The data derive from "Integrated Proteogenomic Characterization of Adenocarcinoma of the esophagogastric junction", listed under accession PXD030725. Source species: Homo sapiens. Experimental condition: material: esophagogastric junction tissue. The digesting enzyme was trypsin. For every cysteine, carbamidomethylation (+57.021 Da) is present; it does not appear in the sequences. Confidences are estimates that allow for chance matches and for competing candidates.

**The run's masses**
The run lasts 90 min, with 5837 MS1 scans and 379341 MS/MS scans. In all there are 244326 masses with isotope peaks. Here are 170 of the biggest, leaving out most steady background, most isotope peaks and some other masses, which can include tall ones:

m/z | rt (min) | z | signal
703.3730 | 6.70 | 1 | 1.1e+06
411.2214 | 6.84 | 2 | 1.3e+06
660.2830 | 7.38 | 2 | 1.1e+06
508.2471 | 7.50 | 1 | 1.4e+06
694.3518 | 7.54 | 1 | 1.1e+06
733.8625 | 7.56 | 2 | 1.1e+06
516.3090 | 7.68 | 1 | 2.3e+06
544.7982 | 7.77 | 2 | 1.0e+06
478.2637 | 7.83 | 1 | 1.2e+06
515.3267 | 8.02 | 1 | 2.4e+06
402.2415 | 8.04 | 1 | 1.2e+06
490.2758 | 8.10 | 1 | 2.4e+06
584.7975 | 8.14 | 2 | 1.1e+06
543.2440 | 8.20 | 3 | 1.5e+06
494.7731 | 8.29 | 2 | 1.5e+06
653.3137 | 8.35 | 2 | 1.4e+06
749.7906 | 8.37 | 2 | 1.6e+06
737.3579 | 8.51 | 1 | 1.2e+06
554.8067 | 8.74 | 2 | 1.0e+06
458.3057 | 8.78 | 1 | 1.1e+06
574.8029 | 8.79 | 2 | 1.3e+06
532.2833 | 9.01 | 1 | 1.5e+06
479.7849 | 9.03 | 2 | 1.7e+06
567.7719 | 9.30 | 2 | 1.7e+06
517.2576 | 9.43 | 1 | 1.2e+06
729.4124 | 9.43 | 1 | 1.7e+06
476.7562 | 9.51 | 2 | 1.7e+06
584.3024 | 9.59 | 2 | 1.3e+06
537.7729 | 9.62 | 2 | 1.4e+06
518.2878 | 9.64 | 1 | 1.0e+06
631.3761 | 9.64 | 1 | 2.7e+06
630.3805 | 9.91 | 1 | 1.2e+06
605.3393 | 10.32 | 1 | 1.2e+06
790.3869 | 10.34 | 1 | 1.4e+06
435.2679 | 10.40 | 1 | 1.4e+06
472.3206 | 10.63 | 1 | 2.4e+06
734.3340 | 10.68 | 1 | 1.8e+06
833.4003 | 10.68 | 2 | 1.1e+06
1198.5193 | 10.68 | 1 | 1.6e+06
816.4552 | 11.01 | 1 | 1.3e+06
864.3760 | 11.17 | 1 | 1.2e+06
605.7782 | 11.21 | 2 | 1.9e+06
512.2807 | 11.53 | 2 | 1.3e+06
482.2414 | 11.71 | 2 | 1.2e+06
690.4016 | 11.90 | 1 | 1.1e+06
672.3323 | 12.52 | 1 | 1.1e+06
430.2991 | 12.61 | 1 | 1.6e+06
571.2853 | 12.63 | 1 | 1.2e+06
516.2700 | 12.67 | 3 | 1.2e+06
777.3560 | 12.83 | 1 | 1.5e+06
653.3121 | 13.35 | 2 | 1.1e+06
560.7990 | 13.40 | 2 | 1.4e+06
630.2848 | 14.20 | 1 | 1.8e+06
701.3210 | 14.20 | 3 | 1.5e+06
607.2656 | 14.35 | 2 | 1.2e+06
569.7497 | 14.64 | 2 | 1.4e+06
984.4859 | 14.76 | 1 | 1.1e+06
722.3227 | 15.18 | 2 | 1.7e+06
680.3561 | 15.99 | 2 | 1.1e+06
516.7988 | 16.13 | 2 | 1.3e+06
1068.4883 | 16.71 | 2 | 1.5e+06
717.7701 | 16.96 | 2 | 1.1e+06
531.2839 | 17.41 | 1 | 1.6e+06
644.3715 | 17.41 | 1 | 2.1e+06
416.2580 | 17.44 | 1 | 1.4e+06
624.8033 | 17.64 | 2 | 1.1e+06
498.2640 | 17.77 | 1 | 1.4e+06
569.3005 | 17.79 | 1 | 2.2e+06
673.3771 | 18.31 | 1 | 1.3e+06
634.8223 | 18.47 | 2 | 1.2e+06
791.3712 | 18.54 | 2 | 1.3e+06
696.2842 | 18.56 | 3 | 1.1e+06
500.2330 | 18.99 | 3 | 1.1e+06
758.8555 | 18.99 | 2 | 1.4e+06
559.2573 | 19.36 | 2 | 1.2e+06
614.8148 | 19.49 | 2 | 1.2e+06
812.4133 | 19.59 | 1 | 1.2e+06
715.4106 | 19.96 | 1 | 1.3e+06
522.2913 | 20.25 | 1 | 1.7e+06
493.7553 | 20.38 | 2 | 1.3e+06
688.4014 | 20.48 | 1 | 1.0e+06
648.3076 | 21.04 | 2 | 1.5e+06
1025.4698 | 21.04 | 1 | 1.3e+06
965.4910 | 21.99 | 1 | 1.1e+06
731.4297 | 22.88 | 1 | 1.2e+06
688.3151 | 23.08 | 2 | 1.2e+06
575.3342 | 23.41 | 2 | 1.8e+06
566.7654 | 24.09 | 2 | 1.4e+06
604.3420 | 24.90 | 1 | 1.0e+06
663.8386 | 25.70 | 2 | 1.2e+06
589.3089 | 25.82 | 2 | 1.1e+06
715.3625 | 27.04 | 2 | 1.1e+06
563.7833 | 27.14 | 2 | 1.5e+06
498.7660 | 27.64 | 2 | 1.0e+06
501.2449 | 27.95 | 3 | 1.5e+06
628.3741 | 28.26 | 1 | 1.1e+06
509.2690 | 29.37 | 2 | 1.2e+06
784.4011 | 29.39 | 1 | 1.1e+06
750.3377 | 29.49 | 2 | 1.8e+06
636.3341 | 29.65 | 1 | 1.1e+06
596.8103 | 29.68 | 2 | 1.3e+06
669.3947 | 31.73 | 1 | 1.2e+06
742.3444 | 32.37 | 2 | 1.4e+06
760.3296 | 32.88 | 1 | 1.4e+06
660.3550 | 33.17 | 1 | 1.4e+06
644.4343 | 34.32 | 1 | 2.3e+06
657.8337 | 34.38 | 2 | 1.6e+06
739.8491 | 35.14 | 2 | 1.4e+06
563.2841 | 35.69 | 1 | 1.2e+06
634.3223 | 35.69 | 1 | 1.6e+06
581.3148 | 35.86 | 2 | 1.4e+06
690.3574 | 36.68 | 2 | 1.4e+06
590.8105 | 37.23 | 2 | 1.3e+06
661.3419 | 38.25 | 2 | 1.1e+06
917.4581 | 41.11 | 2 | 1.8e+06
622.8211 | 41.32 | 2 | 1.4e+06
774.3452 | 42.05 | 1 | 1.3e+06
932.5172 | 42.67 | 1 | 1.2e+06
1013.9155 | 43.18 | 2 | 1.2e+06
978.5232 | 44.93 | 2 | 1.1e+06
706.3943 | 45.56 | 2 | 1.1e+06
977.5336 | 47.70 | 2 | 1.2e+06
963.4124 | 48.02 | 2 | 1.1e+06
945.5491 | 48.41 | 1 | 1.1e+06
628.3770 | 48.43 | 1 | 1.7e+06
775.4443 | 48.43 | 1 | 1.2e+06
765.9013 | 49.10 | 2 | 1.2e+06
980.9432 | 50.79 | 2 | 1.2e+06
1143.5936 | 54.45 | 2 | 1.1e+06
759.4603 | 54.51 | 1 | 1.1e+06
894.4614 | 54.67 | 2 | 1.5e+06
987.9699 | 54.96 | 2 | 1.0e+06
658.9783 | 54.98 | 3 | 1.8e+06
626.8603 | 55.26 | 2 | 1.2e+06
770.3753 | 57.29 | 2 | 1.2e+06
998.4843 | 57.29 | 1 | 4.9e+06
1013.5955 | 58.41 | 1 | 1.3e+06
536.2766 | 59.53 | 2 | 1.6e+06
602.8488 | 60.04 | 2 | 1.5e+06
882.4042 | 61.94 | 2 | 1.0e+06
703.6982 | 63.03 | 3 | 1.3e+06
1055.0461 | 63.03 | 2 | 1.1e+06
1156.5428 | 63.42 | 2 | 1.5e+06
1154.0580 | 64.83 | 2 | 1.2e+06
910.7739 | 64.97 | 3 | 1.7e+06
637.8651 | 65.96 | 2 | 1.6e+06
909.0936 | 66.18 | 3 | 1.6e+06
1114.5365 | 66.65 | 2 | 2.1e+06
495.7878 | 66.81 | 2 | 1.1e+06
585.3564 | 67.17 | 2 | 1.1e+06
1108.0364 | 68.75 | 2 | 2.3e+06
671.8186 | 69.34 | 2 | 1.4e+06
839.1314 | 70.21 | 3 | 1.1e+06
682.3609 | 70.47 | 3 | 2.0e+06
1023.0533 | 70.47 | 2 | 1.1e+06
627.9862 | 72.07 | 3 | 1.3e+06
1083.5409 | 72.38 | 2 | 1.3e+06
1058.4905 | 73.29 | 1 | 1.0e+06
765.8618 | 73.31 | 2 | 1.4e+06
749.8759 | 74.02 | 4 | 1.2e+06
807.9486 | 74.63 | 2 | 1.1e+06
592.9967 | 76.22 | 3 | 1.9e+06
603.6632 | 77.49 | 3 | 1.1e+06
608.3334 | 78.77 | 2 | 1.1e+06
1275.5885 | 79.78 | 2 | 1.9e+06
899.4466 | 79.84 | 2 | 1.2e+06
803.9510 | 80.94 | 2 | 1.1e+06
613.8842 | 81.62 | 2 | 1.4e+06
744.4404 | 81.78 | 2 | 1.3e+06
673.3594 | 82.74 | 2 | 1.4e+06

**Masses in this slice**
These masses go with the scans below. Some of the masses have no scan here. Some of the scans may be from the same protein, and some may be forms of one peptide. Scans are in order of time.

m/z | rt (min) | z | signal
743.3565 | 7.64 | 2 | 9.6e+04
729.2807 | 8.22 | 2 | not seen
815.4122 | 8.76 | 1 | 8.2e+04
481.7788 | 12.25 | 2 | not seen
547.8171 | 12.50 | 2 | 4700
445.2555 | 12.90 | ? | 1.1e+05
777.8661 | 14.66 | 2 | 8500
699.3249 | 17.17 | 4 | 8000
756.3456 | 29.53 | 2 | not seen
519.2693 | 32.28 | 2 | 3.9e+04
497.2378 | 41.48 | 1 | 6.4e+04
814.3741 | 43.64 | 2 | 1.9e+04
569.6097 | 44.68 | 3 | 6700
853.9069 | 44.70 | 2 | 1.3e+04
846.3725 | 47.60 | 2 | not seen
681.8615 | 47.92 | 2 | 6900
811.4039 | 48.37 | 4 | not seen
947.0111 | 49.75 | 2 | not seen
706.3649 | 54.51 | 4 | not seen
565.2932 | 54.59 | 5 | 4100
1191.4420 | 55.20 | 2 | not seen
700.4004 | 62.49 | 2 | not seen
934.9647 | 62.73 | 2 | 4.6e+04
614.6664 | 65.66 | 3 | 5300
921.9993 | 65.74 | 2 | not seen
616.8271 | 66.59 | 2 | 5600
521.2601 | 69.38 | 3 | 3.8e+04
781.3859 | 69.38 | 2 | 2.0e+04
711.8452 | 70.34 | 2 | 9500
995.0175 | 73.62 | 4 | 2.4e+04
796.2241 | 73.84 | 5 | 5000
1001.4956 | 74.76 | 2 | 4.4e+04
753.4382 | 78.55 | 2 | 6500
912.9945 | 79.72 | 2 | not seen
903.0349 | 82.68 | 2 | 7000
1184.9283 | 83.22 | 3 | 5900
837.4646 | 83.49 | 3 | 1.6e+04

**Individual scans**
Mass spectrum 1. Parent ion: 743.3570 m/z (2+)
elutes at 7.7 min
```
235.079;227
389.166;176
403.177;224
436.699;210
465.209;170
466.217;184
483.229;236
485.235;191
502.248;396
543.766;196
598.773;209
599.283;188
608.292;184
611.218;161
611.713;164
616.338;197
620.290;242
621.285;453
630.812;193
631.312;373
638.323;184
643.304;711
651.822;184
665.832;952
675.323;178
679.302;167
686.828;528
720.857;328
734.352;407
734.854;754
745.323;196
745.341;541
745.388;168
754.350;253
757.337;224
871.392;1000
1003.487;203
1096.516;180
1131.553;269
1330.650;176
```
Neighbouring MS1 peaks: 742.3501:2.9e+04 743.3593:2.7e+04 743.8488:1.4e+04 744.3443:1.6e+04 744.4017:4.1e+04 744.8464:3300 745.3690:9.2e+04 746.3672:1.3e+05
Peptide matches:
  LSAETINHHQQAH - secure, 99%
From: Ubiquitin-like modifier-activating enzyme 7 (UBA7, P41226)
Peaks accounted for: {"int. NHH": 389.166, "y4": 483.229, "b5": 502.248, "y10-H2O++": 598.773, "y10-NH3++": 599.283, "y5": 620.290, "y11++": 643.304, "b12++": 665.832, "y12++": 686.828, "prec-H2O++": 734.352, "prec-NH3++": 734.854, "y6": 757.337, "y7": 871.392, "b9": 1003.487, "b10": 1131.553, "b12": 1330.650}

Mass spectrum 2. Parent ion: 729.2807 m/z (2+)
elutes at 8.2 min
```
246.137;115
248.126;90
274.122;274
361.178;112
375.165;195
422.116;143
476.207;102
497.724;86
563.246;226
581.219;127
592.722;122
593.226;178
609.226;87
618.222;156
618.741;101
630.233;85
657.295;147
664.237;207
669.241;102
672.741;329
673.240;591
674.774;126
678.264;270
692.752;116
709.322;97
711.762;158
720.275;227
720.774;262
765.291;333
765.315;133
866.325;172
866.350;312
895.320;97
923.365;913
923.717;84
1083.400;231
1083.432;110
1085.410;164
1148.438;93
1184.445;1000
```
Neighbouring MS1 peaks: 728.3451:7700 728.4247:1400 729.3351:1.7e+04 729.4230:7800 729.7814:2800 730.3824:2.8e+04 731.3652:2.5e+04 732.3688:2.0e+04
Peptide matches:
  LCTCGTSDSDEGR - secure, 99%
From: Proton myo-inositol cotransporter (SLC2A13, Q96QE2)
Peaks accounted for: {"b2": 274.122, "y3": 361.178, "b3": 375.165, "int. CTC": 422.116, "y4": 476.207, "y5": 563.246, "y11++": 592.722, "y11++ 13C": 593.226, "y12-NH3++": 664.237, "y12++": 672.741, "y6": 678.264, "prec-H2O++": 720.275, "prec-NH3++": 720.774, "y7": 765.291, "y8": 866.350, "b8": 895.320, "y9": 923.365, "y10": 1083.400, "y11": 1184.445}

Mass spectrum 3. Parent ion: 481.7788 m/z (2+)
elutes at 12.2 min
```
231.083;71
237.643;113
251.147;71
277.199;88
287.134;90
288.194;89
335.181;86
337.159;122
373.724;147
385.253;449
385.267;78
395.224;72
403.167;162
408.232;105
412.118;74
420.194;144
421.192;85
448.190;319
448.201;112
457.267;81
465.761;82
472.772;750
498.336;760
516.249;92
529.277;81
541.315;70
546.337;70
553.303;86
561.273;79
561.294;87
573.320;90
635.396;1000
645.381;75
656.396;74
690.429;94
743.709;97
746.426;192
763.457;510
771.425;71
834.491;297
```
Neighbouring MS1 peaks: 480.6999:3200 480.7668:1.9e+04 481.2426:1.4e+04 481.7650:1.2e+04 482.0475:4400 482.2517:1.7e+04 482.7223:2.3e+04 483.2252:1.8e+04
Peptide matches:
  QAQHLPLR - secure, 99%
From: Ubiquitin-like modifier-activating enzyme 7 (UBA7, P41226)
Peaks accounted for: {"int. HL": 251.147, "int. AQH": 337.159, "y6-NH3++": 373.724, "y3": 385.253, "b4-NH3": 448.190, "prec-H2O++": 472.772, "y4": 498.336, "b5-NH3": 561.273, "y5": 635.396, "y6-NH3": 746.426, "y6": 763.457, "b7-NH3": 771.425, "y7": 834.491}

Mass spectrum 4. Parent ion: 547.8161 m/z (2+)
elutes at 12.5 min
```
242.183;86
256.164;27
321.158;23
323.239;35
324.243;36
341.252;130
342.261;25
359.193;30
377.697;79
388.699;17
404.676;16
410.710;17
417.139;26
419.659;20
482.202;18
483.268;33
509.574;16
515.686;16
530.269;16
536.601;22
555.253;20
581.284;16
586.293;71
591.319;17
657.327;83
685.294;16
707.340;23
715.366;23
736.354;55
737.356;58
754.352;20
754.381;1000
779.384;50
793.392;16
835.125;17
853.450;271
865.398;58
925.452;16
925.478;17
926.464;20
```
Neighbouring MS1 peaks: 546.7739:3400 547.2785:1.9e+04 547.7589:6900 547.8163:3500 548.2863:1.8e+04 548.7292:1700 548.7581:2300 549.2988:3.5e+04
Peptide matches:
  LKVPAGQPER - probable, 90%
From: Ubiquitin-like modifier-activating enzyme 7 (UBA7, P41226)
Peaks accounted for: {"b2": 242.183, "b3-H2O": 323.239, "b3": 341.252, "y7++": 377.697, "y5": 586.293, "y6": 657.327, "y7-NH3": 737.356, "y7": 754.381, "y8": 853.450}

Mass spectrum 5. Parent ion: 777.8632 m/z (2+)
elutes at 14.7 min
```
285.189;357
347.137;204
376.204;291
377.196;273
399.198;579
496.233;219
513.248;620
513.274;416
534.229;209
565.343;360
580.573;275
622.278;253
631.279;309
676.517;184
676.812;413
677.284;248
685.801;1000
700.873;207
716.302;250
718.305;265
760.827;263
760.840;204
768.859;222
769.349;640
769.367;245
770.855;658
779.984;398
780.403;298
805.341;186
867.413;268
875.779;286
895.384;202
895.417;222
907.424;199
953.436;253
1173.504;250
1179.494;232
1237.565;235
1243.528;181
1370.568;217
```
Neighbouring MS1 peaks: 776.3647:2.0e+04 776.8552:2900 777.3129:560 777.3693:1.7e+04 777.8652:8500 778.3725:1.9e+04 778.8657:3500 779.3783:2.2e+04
Peptide matches:
  ALQAEMNHFHSNR - outside chance, 35%
From: Sorting nexin-9 (SNX9, Q9Y5X1), if the peptide is right
Peaks accounted for: {"a3": 285.189, "y3": 376.204, "y6++": 399.198, "b5-NH3": 496.233, "y4": 513.248, "b5": 513.274, "y11-H2O++": 676.812, "y11-NH3++": 677.284, "y11++": 685.801, "prec-H2O++": 768.859, "prec-NH3++": 769.349, "prec-H2O++ 13C": 769.367, "b8": 895.417}

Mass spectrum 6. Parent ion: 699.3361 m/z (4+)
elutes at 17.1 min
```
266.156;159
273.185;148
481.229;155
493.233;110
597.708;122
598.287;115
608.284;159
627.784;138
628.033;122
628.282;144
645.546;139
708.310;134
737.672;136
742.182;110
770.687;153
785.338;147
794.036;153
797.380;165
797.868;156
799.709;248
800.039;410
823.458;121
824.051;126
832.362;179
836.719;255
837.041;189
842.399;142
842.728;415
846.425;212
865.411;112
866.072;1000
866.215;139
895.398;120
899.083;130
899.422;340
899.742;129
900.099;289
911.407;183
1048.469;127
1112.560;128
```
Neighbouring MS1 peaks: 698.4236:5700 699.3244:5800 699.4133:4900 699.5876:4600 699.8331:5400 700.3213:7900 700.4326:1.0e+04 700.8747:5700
Peptide matches:
  VVAQSSQEVHHAHCLHQAFCALHK - favoured, 75%
From: Ubiquitin-like modifier-activating enzyme 7 (UBA7, P41226), if the peptide is right
Peaks accounted for: {"y19+++": 770.687, "y20+++": 799.709, "b21+++": 800.039, "b15++": 842.399, "y7": 846.425, "y14++": 865.411, "y22+++": 866.072, "y23+++": 899.083, "y23+++ 13C": 899.422}

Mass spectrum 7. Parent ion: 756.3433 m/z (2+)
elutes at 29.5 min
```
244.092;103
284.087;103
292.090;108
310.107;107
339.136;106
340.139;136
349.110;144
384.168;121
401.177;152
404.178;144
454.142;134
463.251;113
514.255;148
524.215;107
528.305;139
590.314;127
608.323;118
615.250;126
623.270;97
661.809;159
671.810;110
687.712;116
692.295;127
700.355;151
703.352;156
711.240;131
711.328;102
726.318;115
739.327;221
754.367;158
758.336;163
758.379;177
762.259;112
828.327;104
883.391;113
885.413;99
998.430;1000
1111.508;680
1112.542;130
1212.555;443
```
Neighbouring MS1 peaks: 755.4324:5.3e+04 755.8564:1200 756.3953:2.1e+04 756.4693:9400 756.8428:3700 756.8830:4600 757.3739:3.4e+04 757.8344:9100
Peptide matches:
  GNQTIDEEYDSIK - probable, 90%
From: Proton myo-inositol cotransporter (SLC2A13, Q96QE2)
Peaks accounted for: {"b4": 401.177, "b5": 514.255, "y11-H2O++": 661.809, "y6": 754.367, "b7": 758.336, "y7": 883.391, "y8": 998.430, "y9": 1111.508, "y10": 1212.555}

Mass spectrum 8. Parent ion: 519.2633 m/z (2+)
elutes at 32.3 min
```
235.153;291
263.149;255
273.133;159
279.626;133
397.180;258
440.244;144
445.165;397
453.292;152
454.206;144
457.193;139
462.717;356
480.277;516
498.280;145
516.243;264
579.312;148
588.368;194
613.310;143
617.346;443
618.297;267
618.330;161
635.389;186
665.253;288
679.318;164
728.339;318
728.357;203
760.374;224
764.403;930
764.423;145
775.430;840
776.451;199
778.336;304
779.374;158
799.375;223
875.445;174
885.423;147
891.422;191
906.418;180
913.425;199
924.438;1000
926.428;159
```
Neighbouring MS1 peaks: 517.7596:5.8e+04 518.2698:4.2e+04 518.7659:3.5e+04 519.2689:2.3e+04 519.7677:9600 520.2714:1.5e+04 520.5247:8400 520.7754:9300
Peptide matches:
  LCFHYGIK - secure, 99%
From: Ubiquitin-like modifier-activating enzyme 7 (UBA7, P41226)
Peaks accounted for: {"b4++": 279.626, "int. CFH": 445.165, "y7-NH3++": 454.206, "y7++": 462.717, "y4": 480.277, "y5": 617.346, "y6": 764.403, "b6": 778.336, "b7": 891.422, "y7": 924.438}

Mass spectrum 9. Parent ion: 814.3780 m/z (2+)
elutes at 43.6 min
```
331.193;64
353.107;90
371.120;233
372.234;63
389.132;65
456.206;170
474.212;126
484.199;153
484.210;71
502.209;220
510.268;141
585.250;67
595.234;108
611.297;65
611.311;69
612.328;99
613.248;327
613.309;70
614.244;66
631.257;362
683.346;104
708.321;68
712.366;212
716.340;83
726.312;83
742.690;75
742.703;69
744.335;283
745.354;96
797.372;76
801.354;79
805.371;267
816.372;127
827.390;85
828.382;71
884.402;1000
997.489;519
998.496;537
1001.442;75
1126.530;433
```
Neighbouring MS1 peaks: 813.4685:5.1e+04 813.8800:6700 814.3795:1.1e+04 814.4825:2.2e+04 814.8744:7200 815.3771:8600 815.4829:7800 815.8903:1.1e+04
Peptide matches:
  EDGSLEIGDTTTFSR - secure, 99%
From: Ubiquitin-like modifier-activating enzyme 7 (UBA7, P41226)
Peaks accounted for: {"b4-H2O": 371.120, "b4": 389.132, "b5-H2O": 484.199, "b5": 502.209, "y4": 510.268, "y5": 611.311, "b6-H2O": 613.248, "b6": 631.257, "y13-H2O++": 683.346, "y6": 712.366, "a7": 716.340, "b7-H2O": 726.312, "b7": 744.335, "b8": 801.354, "prec-H2O++": 805.371, "y7": 827.390, "y8": 884.402, "y9": 997.489, "y9 13C": 998.496, "y10": 1126.530}

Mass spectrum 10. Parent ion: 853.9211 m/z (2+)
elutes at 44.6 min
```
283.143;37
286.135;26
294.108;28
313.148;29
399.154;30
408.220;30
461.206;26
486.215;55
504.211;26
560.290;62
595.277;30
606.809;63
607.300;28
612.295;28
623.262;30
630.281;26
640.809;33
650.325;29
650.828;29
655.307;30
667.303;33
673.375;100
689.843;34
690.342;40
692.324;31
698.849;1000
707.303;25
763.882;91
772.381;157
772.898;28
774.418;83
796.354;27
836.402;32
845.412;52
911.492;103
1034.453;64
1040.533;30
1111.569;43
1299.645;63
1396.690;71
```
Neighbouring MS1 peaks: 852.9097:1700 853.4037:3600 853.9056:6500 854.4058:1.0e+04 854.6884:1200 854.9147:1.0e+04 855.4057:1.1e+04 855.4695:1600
Peptide matches:
  YFPSTAEHTLQWAR - secure, 99%
From: Ubiquitin-like modifier-activating enzyme 7 (UBA7, P41226)
Peaks accounted for: {"a2": 283.143, "int. PSTAE": 486.215, "y4": 560.290, "y10++": 606.809, "y11++": 650.325, "y11++ 13C": 650.828, "b6": 667.303, "y5": 673.375, "y12-H2O++": 689.843, "y12-NH3++": 690.342, "y12++": 698.849, "y13-NH3++": 763.882, "y13++": 772.381, "y6": 774.418, "b7": 796.354, "prec-NH3++": 845.412, "y7": 911.492, "b9": 1034.453, "y8": 1040.533, "y9": 1111.569, "y11": 1299.645, "y12": 1396.690}

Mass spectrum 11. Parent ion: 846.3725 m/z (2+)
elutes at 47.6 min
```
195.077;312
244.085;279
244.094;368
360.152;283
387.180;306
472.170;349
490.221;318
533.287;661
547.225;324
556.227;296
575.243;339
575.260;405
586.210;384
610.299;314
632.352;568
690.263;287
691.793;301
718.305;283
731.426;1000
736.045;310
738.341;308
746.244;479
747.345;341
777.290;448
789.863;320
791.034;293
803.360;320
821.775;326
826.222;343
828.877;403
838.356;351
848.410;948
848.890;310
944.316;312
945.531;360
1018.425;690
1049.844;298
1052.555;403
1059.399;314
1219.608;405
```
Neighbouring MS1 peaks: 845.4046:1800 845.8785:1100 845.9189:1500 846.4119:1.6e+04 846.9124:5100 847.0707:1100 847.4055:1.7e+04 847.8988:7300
Peptide matches:
  SGIEGMVELNDCDPR - uncertain, 60%
From: Ubiquitin-like modifier-activating enzyme 7 (UBA7, P41226), if the peptide is right
Peaks accounted for: {"b4": 387.180, "y4": 547.225, "b6": 575.243, "b8": 803.360, "y8": 1018.425}

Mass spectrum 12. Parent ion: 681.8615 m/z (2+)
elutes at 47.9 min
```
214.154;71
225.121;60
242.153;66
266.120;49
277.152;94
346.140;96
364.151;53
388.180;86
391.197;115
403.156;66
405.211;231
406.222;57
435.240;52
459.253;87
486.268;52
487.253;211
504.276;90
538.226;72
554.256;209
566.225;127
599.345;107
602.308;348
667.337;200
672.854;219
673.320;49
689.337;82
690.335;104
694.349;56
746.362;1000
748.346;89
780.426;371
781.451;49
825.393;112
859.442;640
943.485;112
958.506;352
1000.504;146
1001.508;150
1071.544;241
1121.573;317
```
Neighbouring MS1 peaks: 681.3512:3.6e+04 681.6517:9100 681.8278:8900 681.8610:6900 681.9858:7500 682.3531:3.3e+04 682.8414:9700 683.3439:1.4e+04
Peptide matches:
  QLYVLGSPAMQR - secure, 99%
From: Ubiquitin-like modifier-activating enzyme 7 (UBA7, P41226)
Peaks accounted for: {"a2": 214.154, "b2-NH3": 225.121, "b2": 242.153, "int. LY": 277.152, "b3-NH3": 388.180, "b3": 405.211, "b4-H2O": 486.268, "b4-NH3": 487.253, "b4": 504.276, "b5-H2O": 599.345, "y5": 602.308, "prec-H2O++": 672.854, "y6": 689.337, "y7": 746.362, "y8": 859.442, "y9": 958.506, "y10": 1121.573}
Apparently also in the isolation window: EYAGYLLYSER [z=2] - b3 364.151, y4 554.256, y5 667.337, y6 780.426, y7 943.485, y8 1000.504, y9 1071.544

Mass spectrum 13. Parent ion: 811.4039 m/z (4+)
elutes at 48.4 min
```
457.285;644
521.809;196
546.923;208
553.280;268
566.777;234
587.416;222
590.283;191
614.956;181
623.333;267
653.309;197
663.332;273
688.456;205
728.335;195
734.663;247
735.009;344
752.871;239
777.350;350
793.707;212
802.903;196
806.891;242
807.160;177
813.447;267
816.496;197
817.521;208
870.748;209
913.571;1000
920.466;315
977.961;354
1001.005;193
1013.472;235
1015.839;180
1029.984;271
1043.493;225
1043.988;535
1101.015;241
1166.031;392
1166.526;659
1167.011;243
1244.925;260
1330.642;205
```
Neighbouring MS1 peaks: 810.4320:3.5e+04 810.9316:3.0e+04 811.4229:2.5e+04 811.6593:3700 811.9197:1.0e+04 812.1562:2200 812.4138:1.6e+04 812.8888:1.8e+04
Peptide matches:
  LSAETINHHQQAHTSLADMDEPQTLTLLK - probable, 90%
From: Ubiquitin-like modifier-activating enzyme 7 (UBA7, P41226)
Peaks accounted for: {"y8++": 457.285, "y9++": 521.809, "y5": 587.416, "y6": 688.456, "b21+++": 777.350, "prec-H2O++++": 806.891, "prec-NH3++++": 807.160, "y8": 913.571, "b17++": 920.466, "b18++": 977.961, "b19++": 1043.493, "b19++ 13C": 1043.988, "b20++": 1101.015, "b12": 1330.642}

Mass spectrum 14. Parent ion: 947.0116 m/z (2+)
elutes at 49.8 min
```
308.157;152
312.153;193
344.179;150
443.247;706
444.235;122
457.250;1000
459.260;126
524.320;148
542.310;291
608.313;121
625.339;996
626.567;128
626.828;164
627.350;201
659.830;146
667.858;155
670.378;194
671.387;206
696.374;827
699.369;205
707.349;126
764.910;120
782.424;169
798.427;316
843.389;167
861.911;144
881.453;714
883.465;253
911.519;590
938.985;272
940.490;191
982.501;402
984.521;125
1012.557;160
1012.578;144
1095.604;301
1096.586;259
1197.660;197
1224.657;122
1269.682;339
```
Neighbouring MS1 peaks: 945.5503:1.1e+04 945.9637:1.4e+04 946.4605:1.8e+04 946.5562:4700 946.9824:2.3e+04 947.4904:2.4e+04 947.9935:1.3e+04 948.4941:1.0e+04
Peptide matches:
  VTELVQQLTGQAPAPGQR - secure, 99%
From: Ubiquitin-like modifier-activating enzyme 7 (UBA7, P41226)
Peaks accounted for: {"b3-H2O": 312.153, "int. TEL": 344.179, "b4": 443.247, "y4": 457.250, "b5": 542.310, "y6-NH3": 608.313, "y6": 625.339, "b6": 670.378, "y7": 696.374, "y15++": 782.424, "b7": 798.427, "y9": 881.453, "b8": 911.519, "y10": 982.501, "b9": 1012.557, "y11": 1095.604, "b11": 1197.660}

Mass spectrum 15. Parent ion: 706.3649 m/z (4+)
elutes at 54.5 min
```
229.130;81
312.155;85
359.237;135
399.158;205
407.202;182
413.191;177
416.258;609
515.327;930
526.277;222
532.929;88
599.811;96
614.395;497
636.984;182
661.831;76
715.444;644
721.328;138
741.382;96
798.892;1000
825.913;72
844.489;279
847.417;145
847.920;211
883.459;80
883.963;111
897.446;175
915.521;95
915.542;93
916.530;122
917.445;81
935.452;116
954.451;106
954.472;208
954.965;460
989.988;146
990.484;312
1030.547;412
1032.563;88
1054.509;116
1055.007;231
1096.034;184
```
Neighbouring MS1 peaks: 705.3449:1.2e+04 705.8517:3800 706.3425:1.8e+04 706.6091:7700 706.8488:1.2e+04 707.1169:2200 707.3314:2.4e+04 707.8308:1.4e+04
Peptide matches:
  FQHLHGRPPQPWDPVDAETVVGLAR - secure, 99%
From: Ubiquitin-like modifier-activating enzyme 7 (UBA7, P41226)
Peaks accounted for: {"y2-NH3": 229.130, "int. DPV": 312.155, "y3": 359.237, "b3": 413.191, "y4": 416.258, "y5": 515.327, "b4": 526.277, "b13+++": 532.929, "b10++": 599.811, "y6": 614.395, "y7": 715.444, "int. PPQPWD": 721.328, "b12++": 741.382, "b13++": 798.892, "y8": 844.489, "b14++": 847.417, "b14++ 13C": 847.920, "b24+++": 883.459, "y9": 915.521, "b16++": 954.472, "b17++": 989.988, "b17++ 13C": 990.484, "y10": 1030.547, "b18++": 1054.509, "b18++ 13C": 1055.007, "b19-H2O++": 1096.034}

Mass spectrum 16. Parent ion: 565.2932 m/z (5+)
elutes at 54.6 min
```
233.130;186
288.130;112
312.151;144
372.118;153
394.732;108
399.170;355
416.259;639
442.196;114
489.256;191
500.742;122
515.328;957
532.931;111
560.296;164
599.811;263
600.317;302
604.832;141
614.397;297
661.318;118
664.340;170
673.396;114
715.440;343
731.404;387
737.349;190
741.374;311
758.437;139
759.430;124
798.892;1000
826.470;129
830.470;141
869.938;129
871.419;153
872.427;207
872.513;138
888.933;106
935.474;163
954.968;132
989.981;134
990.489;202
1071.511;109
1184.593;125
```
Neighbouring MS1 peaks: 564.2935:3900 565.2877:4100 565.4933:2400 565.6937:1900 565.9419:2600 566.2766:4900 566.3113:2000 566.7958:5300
The same neutral mass as scan 15, in a different charge state and at about the same time. Shared peaks include scan 15's b12++, b13++, b13+++, b17++, y4, y5, y6 and y7.
Peptide matches:
  FQHLHGRPPQPWDPVDAETVVGLAR - probable, 90%
From: Ubiquitin-like modifier-activating enzyme 7 (UBA7, P41226)
Peaks accounted for: {"y4": 416.259, "y5": 515.328, "b13+++": 532.931, "b10++": 599.811, "b10++ 13C": 600.317, "y12-H2O++": 604.832, "y6": 614.397, "y7": 715.440, "b12++": 741.374, "b13++": 798.892, "y8-H2O": 826.470, "b17++": 989.981, "b17++ 13C": 990.489}

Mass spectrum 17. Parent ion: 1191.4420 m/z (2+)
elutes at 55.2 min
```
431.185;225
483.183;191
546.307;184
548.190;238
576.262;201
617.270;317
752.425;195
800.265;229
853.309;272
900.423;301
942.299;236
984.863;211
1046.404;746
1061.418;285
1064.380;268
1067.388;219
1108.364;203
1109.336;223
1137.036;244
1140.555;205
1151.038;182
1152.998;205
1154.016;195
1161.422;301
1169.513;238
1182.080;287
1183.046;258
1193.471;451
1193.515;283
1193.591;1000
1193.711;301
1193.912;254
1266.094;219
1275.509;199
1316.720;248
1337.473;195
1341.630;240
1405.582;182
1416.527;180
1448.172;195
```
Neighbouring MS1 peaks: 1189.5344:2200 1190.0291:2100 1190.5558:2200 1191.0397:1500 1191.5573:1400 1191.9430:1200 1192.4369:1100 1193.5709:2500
Peptide matches:
  YSYCNECMLDPDCGFCYK - probable, 90%
From: Proton myo-inositol cotransporter (SLC2A13, Q96QE2)
Peaks accounted for: {"y4": 617.270, "b6-NH3": 800.265, "y15++": 984.863, "y8": 1046.404, "b8": 1108.364, "y9": 1161.422, "y11": 1405.582}

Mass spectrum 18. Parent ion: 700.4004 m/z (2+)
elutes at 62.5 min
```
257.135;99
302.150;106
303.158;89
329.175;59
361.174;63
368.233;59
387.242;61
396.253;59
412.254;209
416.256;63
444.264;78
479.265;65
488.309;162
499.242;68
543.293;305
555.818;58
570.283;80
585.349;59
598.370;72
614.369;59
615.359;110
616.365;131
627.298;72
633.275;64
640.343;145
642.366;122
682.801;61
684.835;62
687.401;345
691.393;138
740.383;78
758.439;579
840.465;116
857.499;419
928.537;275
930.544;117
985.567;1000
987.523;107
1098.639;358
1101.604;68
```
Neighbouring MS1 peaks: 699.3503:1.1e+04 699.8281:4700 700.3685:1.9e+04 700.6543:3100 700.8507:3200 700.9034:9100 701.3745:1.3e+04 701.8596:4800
Peptide matches:
  VAMLGAVAAQEVLK - secure, 99%
From: Ubiquitin-like modifier-activating enzyme 7 (UBA7, P41226)
Peaks accounted for: {"b3": 302.150, "y4": 488.309, "b6": 543.293, "a7": 614.369, "y12++": 615.359, "y5": 616.365, "b7": 642.366, "y6": 687.401, "prec-H2O++": 691.393, "y7": 758.439, "y8": 857.499, "y9": 928.537, "y10": 985.567, "y11": 1098.639}

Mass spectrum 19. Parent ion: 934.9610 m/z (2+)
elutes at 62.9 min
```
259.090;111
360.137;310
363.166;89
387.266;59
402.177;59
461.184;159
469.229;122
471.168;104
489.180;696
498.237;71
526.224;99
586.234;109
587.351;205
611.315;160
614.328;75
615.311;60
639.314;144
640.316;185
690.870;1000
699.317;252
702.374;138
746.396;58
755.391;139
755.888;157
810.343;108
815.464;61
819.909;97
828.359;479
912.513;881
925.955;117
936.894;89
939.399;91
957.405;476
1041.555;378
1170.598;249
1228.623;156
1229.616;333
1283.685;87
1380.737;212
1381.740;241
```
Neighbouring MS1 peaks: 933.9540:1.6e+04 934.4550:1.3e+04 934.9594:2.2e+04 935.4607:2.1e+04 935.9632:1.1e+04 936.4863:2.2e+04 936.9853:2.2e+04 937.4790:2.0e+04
Peptide matches:
  TEEEPLEEPLDEALVR - secure, 99%
From: Ubiquitin-like modifier-activating enzyme 7 (UBA7, P41226)
Peaks accounted for: {"int. EE": 259.090, "b3": 360.137, "y3": 387.266, "a4": 461.184, "int. EEPL": 469.229, "b4-H2O": 471.168, "b4": 489.180, "b5": 586.234, "y5": 587.351, "y12++": 690.870, "b6": 699.317, "y6": 702.374, "y13-H2O++": 746.396, "y13++": 755.391, "y13++ 13C": 755.888, "b7-H2O": 810.343, "y7": 815.464, "y14++": 819.909, "b7": 828.359, "y8": 912.513, "prec-H2O++": 925.955, "b8-H2O": 939.399, "b8": 957.405, "y9": 1041.555, "y10": 1170.598, "y11": 1283.685, "y12": 1380.737, "y12 13C": 1381.740}

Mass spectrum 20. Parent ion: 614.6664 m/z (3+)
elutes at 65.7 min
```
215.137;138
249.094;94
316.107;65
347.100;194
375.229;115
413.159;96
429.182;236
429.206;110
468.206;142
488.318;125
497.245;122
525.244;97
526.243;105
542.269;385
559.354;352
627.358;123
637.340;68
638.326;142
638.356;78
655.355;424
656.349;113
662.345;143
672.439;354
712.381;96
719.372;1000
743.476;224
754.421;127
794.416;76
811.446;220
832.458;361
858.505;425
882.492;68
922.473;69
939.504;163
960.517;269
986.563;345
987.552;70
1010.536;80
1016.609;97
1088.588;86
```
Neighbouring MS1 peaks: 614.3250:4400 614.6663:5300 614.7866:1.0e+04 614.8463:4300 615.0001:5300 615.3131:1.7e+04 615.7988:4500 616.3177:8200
Peptide matches:
  QHYLLVGAGAIGCELLK - secure, 99%
From: Ubiquitin-like modifier-activating enzyme 7 (UBA7, P41226)
Peaks accounted for: {"b2-NH3": 249.094, "int. GCE": 347.100, "b3": 429.182, "b4-NH3": 525.244, "b4": 542.269, "a5": 627.358, "b5-H2O": 637.340, "b5-NH3": 638.326, "b5": 655.355, "y5": 662.345, "y6": 719.372, "b6": 754.421, "b7-NH3": 794.416, "b7": 811.446, "y7": 832.458, "b8": 882.492, "b9-NH3": 922.473, "b9": 939.504, "y9": 960.517, "b10": 1010.536, "y11": 1088.588}
Apparently also in the isolation window: ELQDALALISR [z=2] - y4 488.318, y5 559.354, y6 672.439, y7 743.476, y8 858.505, y9 986.563

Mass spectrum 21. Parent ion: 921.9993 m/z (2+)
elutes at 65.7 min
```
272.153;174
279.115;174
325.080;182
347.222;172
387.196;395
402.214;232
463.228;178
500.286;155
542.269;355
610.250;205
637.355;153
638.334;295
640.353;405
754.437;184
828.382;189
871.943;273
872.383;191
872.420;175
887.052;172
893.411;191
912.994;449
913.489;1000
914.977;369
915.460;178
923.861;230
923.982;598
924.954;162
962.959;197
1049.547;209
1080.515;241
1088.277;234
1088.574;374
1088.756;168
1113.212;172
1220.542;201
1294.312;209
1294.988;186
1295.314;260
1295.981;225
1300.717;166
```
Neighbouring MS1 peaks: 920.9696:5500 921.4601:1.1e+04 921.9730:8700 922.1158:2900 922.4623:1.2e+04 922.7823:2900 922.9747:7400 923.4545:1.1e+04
Peptide matches:
  QHYLLVGAGAIGCELLK as its M+1 isotope - outside chance, 35%
From: Ubiquitin-like modifier-activating enzyme 7 (UBA7, P41226), if the peptide is right
Peaks accounted for: {"b4": 542.269, "b5-H2O": 637.355, "b5-NH3": 638.334, "b6": 754.437, "prec-NH3++": 912.994, "prec-NH3++ 13C": 913.489, "y11": 1088.574, "y13": 1300.717}

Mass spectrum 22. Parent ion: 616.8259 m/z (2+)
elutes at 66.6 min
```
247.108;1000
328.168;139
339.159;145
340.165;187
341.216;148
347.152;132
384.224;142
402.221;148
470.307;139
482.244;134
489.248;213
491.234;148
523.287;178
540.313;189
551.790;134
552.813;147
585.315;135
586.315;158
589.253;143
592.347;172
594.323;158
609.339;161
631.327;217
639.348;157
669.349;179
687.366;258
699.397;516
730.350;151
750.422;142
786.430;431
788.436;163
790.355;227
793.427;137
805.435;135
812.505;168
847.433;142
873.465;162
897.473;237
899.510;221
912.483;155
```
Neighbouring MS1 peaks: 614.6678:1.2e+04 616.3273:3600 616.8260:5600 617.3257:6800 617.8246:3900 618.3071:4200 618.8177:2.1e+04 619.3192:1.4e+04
Peptide matches:
  TVALSSAGVLSPM - favoured, 70%
From: Ubiquitin-like modifier-activating enzyme 7 (UBA7, P41226), if the peptide is right
Peaks accounted for: {"y2": 247.108, "int. AGVL": 341.216, "y6-H2O": 585.315, "b8-H2O": 669.349, "b8": 687.366, "b9": 786.430, "b10": 899.510}

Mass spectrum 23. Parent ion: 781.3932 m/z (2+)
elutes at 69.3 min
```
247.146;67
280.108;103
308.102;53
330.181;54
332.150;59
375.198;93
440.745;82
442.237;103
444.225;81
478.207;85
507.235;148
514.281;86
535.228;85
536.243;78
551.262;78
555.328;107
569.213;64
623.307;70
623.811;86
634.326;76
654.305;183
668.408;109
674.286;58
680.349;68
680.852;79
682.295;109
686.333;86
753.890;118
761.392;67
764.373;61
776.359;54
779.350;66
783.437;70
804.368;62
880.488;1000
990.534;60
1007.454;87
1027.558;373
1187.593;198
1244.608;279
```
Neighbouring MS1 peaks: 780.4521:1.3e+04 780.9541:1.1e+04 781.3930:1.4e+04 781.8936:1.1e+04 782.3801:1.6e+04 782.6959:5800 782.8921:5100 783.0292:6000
Peptide matches:
  GFLGCFPDIIGTHK - secure, 99%
From: Sorting nexin-9 (SNX9, Q9Y5X1)
Peaks accounted for: {"b4": 375.198, "y8++": 440.745, "y4": 442.237, "int. FLGC": 478.207, "a5": 507.235, "y9++": 514.281, "b5": 535.228, "y5": 555.328, "a6": 654.305, "y6": 668.408, "b6": 682.295, "b7": 779.350, "y7": 783.437, "y8": 880.488, "b9": 1007.454, "y9": 1027.558, "y10": 1187.593, "y11": 1244.608}

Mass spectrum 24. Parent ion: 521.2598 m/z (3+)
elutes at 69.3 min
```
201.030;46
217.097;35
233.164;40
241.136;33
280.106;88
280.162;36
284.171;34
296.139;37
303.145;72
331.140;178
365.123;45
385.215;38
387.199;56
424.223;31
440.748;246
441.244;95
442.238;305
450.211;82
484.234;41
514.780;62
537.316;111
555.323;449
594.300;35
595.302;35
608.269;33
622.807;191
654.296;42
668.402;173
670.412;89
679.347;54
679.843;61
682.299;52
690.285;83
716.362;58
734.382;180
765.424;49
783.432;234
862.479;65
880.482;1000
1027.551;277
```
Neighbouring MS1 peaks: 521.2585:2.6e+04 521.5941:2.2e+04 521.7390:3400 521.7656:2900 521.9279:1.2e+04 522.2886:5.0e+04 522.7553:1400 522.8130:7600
Same neutral mass as scan 23, at another charge and at about the same time. The peaks in common include that scan's b6, y4, y5, y6, y7, y8, y8++ and y9.
Peptide matches:
  GFLGCFPDIIGTHK - secure, 99%
From: Sorting nexin-9 (SNX9, Q9Y5X1)
Peaks accounted for: {"y2": 284.171, "int. LGC": 331.140, "y3": 385.215, "y4-H2O": 424.223, "y8++": 440.748, "y4": 442.238, "y5-H2O": 537.316, "y5": 555.323, "y10++": 594.300, "y11++": 622.807, "y6": 668.402, "y12++": 679.347, "y12++ 13C": 679.843, "b6": 682.299, "y7-H2O": 765.424, "y7": 783.432, "y8-H2O": 862.479, "y8": 880.482, "y9": 1027.551}

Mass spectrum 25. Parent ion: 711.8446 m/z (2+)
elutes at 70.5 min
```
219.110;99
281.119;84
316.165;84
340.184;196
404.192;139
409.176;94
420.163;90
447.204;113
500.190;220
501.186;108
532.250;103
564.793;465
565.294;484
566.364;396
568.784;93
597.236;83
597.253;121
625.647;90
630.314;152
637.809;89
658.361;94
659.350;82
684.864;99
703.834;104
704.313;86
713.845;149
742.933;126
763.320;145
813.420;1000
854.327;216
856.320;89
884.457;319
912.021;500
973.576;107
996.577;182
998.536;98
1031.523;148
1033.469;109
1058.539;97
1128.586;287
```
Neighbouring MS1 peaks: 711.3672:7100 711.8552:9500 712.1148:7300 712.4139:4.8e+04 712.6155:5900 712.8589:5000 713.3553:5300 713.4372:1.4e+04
Peptide matches:
  YMPFAPAIQTFH - secure, 99%
From: Ubiquitin-like modifier-activating enzyme 7 (UBA7, P41226)
Peaks accounted for: {"int. PFA": 316.165, "y3": 404.192, "int. MPFA": 447.204, "y4": 532.250, "y10++": 564.793, "y10++ 13C": 565.294, "y11++": 630.314, "y7": 813.420, "y8": 884.457, "y9": 1031.523, "y10": 1128.586}

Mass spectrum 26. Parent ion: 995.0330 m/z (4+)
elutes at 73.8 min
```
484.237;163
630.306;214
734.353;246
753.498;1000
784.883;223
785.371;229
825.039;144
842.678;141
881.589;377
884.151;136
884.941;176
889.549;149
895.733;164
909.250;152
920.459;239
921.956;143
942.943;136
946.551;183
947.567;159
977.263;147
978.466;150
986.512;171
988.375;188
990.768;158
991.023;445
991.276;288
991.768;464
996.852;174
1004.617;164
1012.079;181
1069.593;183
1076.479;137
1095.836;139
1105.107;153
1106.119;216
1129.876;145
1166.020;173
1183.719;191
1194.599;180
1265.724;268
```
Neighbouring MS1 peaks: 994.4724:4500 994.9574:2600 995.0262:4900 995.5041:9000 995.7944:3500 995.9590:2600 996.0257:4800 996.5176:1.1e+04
Peptide matches:
  LSAETINHHQQAHTSLADMDEPQTLTLLKPVLGVLR - probable, 90%
From: Ubiquitin-like modifier-activating enzyme 7 (UBA7, P41226)
Peaks accounted for: {"b5-H2O": 484.237, "b11++": 630.306, "b13++": 734.353, "y7": 753.498, "b14++": 784.883, "y8": 881.589, "b16++": 884.941, "b17++": 920.459, "y17++": 946.551, "prec-NH3++++": 990.768, "prec-NH3++++ 13C": 991.023, "prec-NH3++++ 13C2": 991.276, "y18++": 1012.079, "y19++": 1069.593, "y20++": 1105.107}

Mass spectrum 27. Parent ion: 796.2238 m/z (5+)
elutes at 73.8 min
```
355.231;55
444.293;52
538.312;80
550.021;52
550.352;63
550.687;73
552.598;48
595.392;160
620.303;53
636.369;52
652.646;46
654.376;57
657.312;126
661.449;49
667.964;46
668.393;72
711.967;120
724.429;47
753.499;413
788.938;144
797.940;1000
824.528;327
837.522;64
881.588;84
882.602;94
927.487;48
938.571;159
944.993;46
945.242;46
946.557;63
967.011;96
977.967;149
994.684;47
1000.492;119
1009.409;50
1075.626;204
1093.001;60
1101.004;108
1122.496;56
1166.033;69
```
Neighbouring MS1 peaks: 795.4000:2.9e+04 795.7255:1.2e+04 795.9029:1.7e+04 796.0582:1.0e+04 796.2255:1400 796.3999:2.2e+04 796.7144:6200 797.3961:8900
Same neutral mass as scan 26, in a different charge state and at about the same time. The peaks in common include that scan's y7, y8 and y17++.
Peptide matches:
  LSAETINHHQQAHTSLADMDEPQTLTLLKPVLGVLR - probable, 90%
From: Ubiquitin-like modifier-activating enzyme 7 (UBA7, P41226)
Peaks accounted for: {"y4": 444.293, "y15+++": 550.021, "y15+++ 13C": 550.352, "y15+++ 13C2": 550.687, "b15+++": 552.598, "int. PQTLTL": 654.376, "b12-NH3++": 657.312, "y12++": 661.449, "y13++": 711.967, "y7": 753.499, "y15++": 824.528, "y8": 881.588, "y17++": 946.557, "b18++": 977.967, "y9": 994.684, "b20++": 1101.004}

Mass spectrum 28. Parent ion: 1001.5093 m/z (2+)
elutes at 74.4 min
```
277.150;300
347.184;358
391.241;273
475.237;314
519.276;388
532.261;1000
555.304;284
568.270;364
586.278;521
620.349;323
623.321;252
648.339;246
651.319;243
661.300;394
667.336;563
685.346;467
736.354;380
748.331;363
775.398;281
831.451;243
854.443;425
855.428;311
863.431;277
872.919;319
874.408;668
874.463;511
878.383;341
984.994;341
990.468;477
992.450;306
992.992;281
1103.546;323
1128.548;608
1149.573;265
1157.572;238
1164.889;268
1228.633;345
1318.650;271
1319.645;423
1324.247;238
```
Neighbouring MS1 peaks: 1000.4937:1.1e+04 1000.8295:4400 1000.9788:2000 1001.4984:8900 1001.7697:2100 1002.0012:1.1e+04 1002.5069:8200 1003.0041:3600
Peptide matches:
  LYLEQQVQFYETIAEK - probable, 90%
From: Sorting nexin-9 (SNX9, Q9Y5X1)
Peaks accounted for: {"b2": 277.150, "y3": 347.184, "b4": 519.276, "b6": 775.398, "y14-H2O++": 854.443, "y14++": 863.431, "b7": 874.463, "prec-NH3++": 992.992, "y9": 1128.548, "b9": 1149.573}

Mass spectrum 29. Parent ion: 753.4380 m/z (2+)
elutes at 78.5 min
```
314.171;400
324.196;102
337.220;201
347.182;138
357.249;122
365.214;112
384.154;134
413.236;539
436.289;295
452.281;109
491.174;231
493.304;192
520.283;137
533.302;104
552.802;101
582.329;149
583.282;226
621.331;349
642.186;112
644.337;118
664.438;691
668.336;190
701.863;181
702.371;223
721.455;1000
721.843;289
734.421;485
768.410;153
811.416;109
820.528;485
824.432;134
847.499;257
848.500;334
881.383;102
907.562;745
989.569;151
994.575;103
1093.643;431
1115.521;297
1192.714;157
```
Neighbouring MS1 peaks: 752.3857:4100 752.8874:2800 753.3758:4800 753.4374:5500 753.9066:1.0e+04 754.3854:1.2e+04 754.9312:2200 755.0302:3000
Peptide matches:
  ALEVWSVGPPLKPL - secure, 99%
From: Ubiquitin-like modifier-activating enzyme 7 (UBA7, P41226)
Peaks accounted for: {"b3": 314.171, "y3": 357.249, "b4": 413.236, "int. PPLK": 436.289, "y6": 664.438, "b6-H2O": 668.336, "y7": 721.455, "y8": 820.528, "b8-H2O": 824.432, "y9": 907.562, "y10": 1093.643, "y11": 1192.714}

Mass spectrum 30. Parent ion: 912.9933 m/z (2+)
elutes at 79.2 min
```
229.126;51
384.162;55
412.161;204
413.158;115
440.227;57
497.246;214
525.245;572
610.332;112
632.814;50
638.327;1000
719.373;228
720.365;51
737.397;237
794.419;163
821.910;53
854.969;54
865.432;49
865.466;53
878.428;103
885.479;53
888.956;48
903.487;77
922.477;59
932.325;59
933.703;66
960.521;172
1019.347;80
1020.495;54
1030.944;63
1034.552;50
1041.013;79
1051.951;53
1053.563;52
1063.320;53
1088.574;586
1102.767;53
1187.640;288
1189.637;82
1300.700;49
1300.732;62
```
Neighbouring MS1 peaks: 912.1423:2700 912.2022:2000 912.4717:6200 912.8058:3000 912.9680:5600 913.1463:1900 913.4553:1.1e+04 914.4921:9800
Against scan 20, the neutral mass is about 17.01 Da lighter. Recurring here: scan 20's y6, y9 and y11.
Peptide matches:
  [Gln->pyro-Glu]-QHYLLVGAGAIGCELLK - secure, 99%
From: Ubiquitin-like modifier-activating enzyme 7 (UBA7, P41226)
Peaks accounted for: {"a3": 384.162, "b3": 412.161, "a4": 497.246, "b4": 525.245, "a5": 610.332, "b5": 638.327, "y6": 719.373, "b6-NH3": 720.365, "b6": 737.397, "b7": 794.419, "b8": 865.466, "y8-H2O": 885.479, "y8": 903.487, "b9": 922.477, "y9": 960.521, "y11": 1088.574, "y12": 1187.640, "y13": 1300.732}

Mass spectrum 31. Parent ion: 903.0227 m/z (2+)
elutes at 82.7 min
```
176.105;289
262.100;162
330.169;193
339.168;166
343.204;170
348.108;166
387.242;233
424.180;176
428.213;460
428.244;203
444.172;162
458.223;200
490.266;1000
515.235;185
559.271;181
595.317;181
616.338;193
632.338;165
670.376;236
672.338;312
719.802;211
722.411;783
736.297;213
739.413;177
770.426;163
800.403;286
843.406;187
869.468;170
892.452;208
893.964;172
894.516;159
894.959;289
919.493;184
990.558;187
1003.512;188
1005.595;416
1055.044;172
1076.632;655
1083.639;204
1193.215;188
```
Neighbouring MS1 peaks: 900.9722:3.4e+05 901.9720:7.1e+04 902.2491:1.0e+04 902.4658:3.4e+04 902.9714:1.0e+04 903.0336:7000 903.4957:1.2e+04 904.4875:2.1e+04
Peptide matches:
  IATTTAAVAGLLGLELYK - uncertain, 45%
From: Ubiquitin-like modifier-activating enzyme 7 (UBA7, P41226), if the peptide is right
Peaks accounted for: {"y6": 722.411, "prec-NH3++": 894.516, "y9": 1005.595, "y10": 1076.632, "b12": 1083.639}

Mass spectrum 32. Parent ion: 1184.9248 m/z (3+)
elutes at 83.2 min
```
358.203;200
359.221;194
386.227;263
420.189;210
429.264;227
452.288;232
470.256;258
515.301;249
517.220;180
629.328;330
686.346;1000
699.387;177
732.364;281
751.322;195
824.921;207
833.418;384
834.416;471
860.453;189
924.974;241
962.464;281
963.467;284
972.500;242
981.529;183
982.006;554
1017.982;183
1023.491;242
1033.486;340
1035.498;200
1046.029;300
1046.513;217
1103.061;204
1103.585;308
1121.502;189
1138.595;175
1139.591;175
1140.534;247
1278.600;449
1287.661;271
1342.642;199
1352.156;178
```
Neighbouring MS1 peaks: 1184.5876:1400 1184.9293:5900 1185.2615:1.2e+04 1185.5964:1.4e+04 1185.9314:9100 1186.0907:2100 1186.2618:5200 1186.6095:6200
Peptide matches:
  LLPQPDPQQMAPIFASNLELASASAEFGPEQQK - uncertain, 60%
From: Ubiquitin-like modifier-activating enzyme 7 (UBA7, P41226), if the peptide is right
Peaks accounted for: {"int. FASN": 420.189, "b4": 452.288, "y5": 629.328, "y6": 686.346, "y7": 833.418, "y8": 962.464, "y8 13C": 963.467, "y12": 1278.600}

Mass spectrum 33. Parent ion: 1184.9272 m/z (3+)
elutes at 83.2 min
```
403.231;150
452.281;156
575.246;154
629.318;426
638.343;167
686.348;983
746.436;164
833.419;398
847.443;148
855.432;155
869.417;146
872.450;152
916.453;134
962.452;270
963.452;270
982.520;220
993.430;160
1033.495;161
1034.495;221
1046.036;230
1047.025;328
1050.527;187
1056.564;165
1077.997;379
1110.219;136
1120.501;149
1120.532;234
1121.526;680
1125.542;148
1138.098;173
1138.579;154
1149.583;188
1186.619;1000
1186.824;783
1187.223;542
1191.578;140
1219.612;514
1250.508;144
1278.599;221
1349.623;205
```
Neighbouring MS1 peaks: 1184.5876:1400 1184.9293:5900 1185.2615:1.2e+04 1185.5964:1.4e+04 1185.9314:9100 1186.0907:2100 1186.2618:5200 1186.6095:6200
Peptide matches:
  LLPQPDPQQMAPIFASNLELASASAEFGPEQQK - probable, 90%
From: Ubiquitin-like modifier-activating enzyme 7 (UBA7, P41226)
Peaks accounted for: {"y3": 403.231, "b4": 452.281, "y5": 629.318, "y6": 686.348, "y7": 833.419, "b8-NH3": 872.450, "y8": 962.452, "y8 13C": 963.452, "y9": 1033.495, "y10": 1120.532, "y11": 1191.578, "b11": 1219.612, "y12": 1278.599, "y13": 1349.623}

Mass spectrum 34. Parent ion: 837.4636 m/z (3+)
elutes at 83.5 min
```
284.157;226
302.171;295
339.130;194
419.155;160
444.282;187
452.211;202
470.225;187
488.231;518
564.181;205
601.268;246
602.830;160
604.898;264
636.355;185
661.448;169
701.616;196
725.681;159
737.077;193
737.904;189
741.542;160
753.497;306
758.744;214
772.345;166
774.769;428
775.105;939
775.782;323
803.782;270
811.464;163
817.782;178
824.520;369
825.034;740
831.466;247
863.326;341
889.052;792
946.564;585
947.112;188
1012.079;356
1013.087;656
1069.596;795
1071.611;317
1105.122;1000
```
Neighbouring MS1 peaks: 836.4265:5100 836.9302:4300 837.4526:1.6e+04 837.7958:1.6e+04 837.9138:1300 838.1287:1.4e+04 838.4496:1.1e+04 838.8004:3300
Against scan 27, this peptide measures about 1466.71 Da lighter. Shared peaks include scan 27's y7, y12++, y15++ and y17++.
Peptide matches:
  TSLADMDEPQTLTLLKPVLGVLR - probable, 90%
From: Ubiquitin-like modifier-activating enzyme 7 (UBA7, P41226)
Peaks accounted for: {"b3-H2O": 284.157, "b3": 302.171, "b5-H2O": 470.225, "b5": 488.231, "b6-H2O": 601.268, "y11++": 604.898, "y12++": 661.448, "y20+++": 737.077, "y7": 753.497, "y21+++": 774.769, "y21+++ 13C": 775.105, "y22+++": 803.782, "y15++": 824.520, "prec-H2O+++": 831.466, "y16++": 889.052, "y17++": 946.564, "y18++": 1012.079, "y19++": 1069.596, "y20++": 1105.122}

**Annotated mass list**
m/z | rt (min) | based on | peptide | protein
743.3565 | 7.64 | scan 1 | LSAETINHHQQAH | UBA7
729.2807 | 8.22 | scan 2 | LCTCGTSDSDEGR | SLC2A13
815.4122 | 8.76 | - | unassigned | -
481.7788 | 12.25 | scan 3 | QAQHLPLR | UBA7
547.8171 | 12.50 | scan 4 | LKVPAGQPER | UBA7
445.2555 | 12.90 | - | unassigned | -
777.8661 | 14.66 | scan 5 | ALQAEMNHFHSNR (only a guess) | SNX9, if the peptide is right
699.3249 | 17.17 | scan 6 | VVAQSSQEVHHAHCLHQAFCALHK (uncertain) | UBA7, if the peptide is right
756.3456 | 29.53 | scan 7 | GNQTIDEEYDSIK | SLC2A13
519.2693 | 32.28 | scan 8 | LCFHYGIK | UBA7
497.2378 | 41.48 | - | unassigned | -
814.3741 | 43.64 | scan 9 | EDGSLEIGDTTTFSR | UBA7
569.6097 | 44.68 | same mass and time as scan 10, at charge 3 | YFPSTAEHTLQWAR | UBA7
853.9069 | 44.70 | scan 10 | YFPSTAEHTLQWAR | UBA7
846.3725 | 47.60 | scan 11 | SGIEGMVELNDCDPR (uncertain) | UBA7, if the peptide is right
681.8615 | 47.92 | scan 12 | QLYVLGSPAMQR | UBA7
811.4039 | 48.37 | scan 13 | LSAETINHHQQAHTSLADMDEPQTLTLLK | UBA7
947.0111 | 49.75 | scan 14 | VTELVQQLTGQAPAPGQR | UBA7
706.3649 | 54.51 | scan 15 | FQHLHGRPPQPWDPVDAETVVGLAR | UBA7
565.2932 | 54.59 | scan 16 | FQHLHGRPPQPWDPVDAETVVGLAR | UBA7
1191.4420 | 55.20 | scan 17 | YSYCNECMLDPDCGFCYK | SLC2A13
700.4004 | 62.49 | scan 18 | VAMLGAVAAQEVLK | UBA7
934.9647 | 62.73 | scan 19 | TEEEPLEEPLDEALVR | UBA7
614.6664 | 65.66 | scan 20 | QHYLLVGAGAIGCELLK | UBA7
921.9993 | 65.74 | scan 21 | QHYLLVGAGAIGCELLK as its M+1 isotope (only a guess) | UBA7, if the peptide is right
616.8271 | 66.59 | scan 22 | TVALSSAGVLSPM (uncertain) | UBA7, if the peptide is right
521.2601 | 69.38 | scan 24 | GFLGCFPDIIGTHK | SNX9
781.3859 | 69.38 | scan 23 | GFLGCFPDIIGTHK | SNX9
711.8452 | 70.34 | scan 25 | YMPFAPAIQTFH | UBA7
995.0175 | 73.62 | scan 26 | LSAETINHHQQAHTSLADMDEPQTLTLLKPVLGVLR | UBA7
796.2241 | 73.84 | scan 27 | LSAETINHHQQAHTSLADMDEPQTLTLLKPVLGVLR | UBA7
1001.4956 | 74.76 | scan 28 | LYLEQQVQFYETIAEK | SNX9
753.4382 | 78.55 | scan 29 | ALEVWSVGPPLKPL | UBA7
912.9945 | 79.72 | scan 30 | [Gln->pyro-Glu]-QHYLLVGAGAIGCELLK | UBA7
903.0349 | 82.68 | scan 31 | IATTTAAVAGLLGLELYK (only a guess) | UBA7, if the peptide is right
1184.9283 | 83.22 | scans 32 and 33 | LLPQPDPQQMAPIFASNLELASASAEFGPEQQK | UBA7
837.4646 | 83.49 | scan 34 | TSLADMDEPQTLTLLKPVLGVLR | UBA7

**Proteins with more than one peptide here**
- Scans 1, 3, 4, 8, 9, 10, 12, 13, 14, 15, 16, 18, 19, 20, 25, 26, 27, 29, 30, 33 and 34: 18 peptides of Ubiquitin-like modifier-activating enzyme 7 (UBA7, P41226). These scans cover residues 18-29, 232-246, 300-324, 332-347, 361-374, 433-449, 603-616, 625-660, 679-686, 756-788, 793-806, 896-907, 917-926 and 963-988 of its 1012 residues. Scans 6, 11, 21, 22, 31 and 32 may belong here too.
- Scans 2, 7 and 17: 3 peptides of Proton myo-inositol cotransporter (SLC2A13, Q96QE2). These scans cover residues 284-296, 439-456 and 613-625 of its 648 residues.
- Scans 23, 24 and 28: 2 peptides of Sorting nexin-9 (SNX9, Q9Y5X1). These scans cover residues 498-511 and 569-584 of its 595 residues. Scan 5 may belong here too.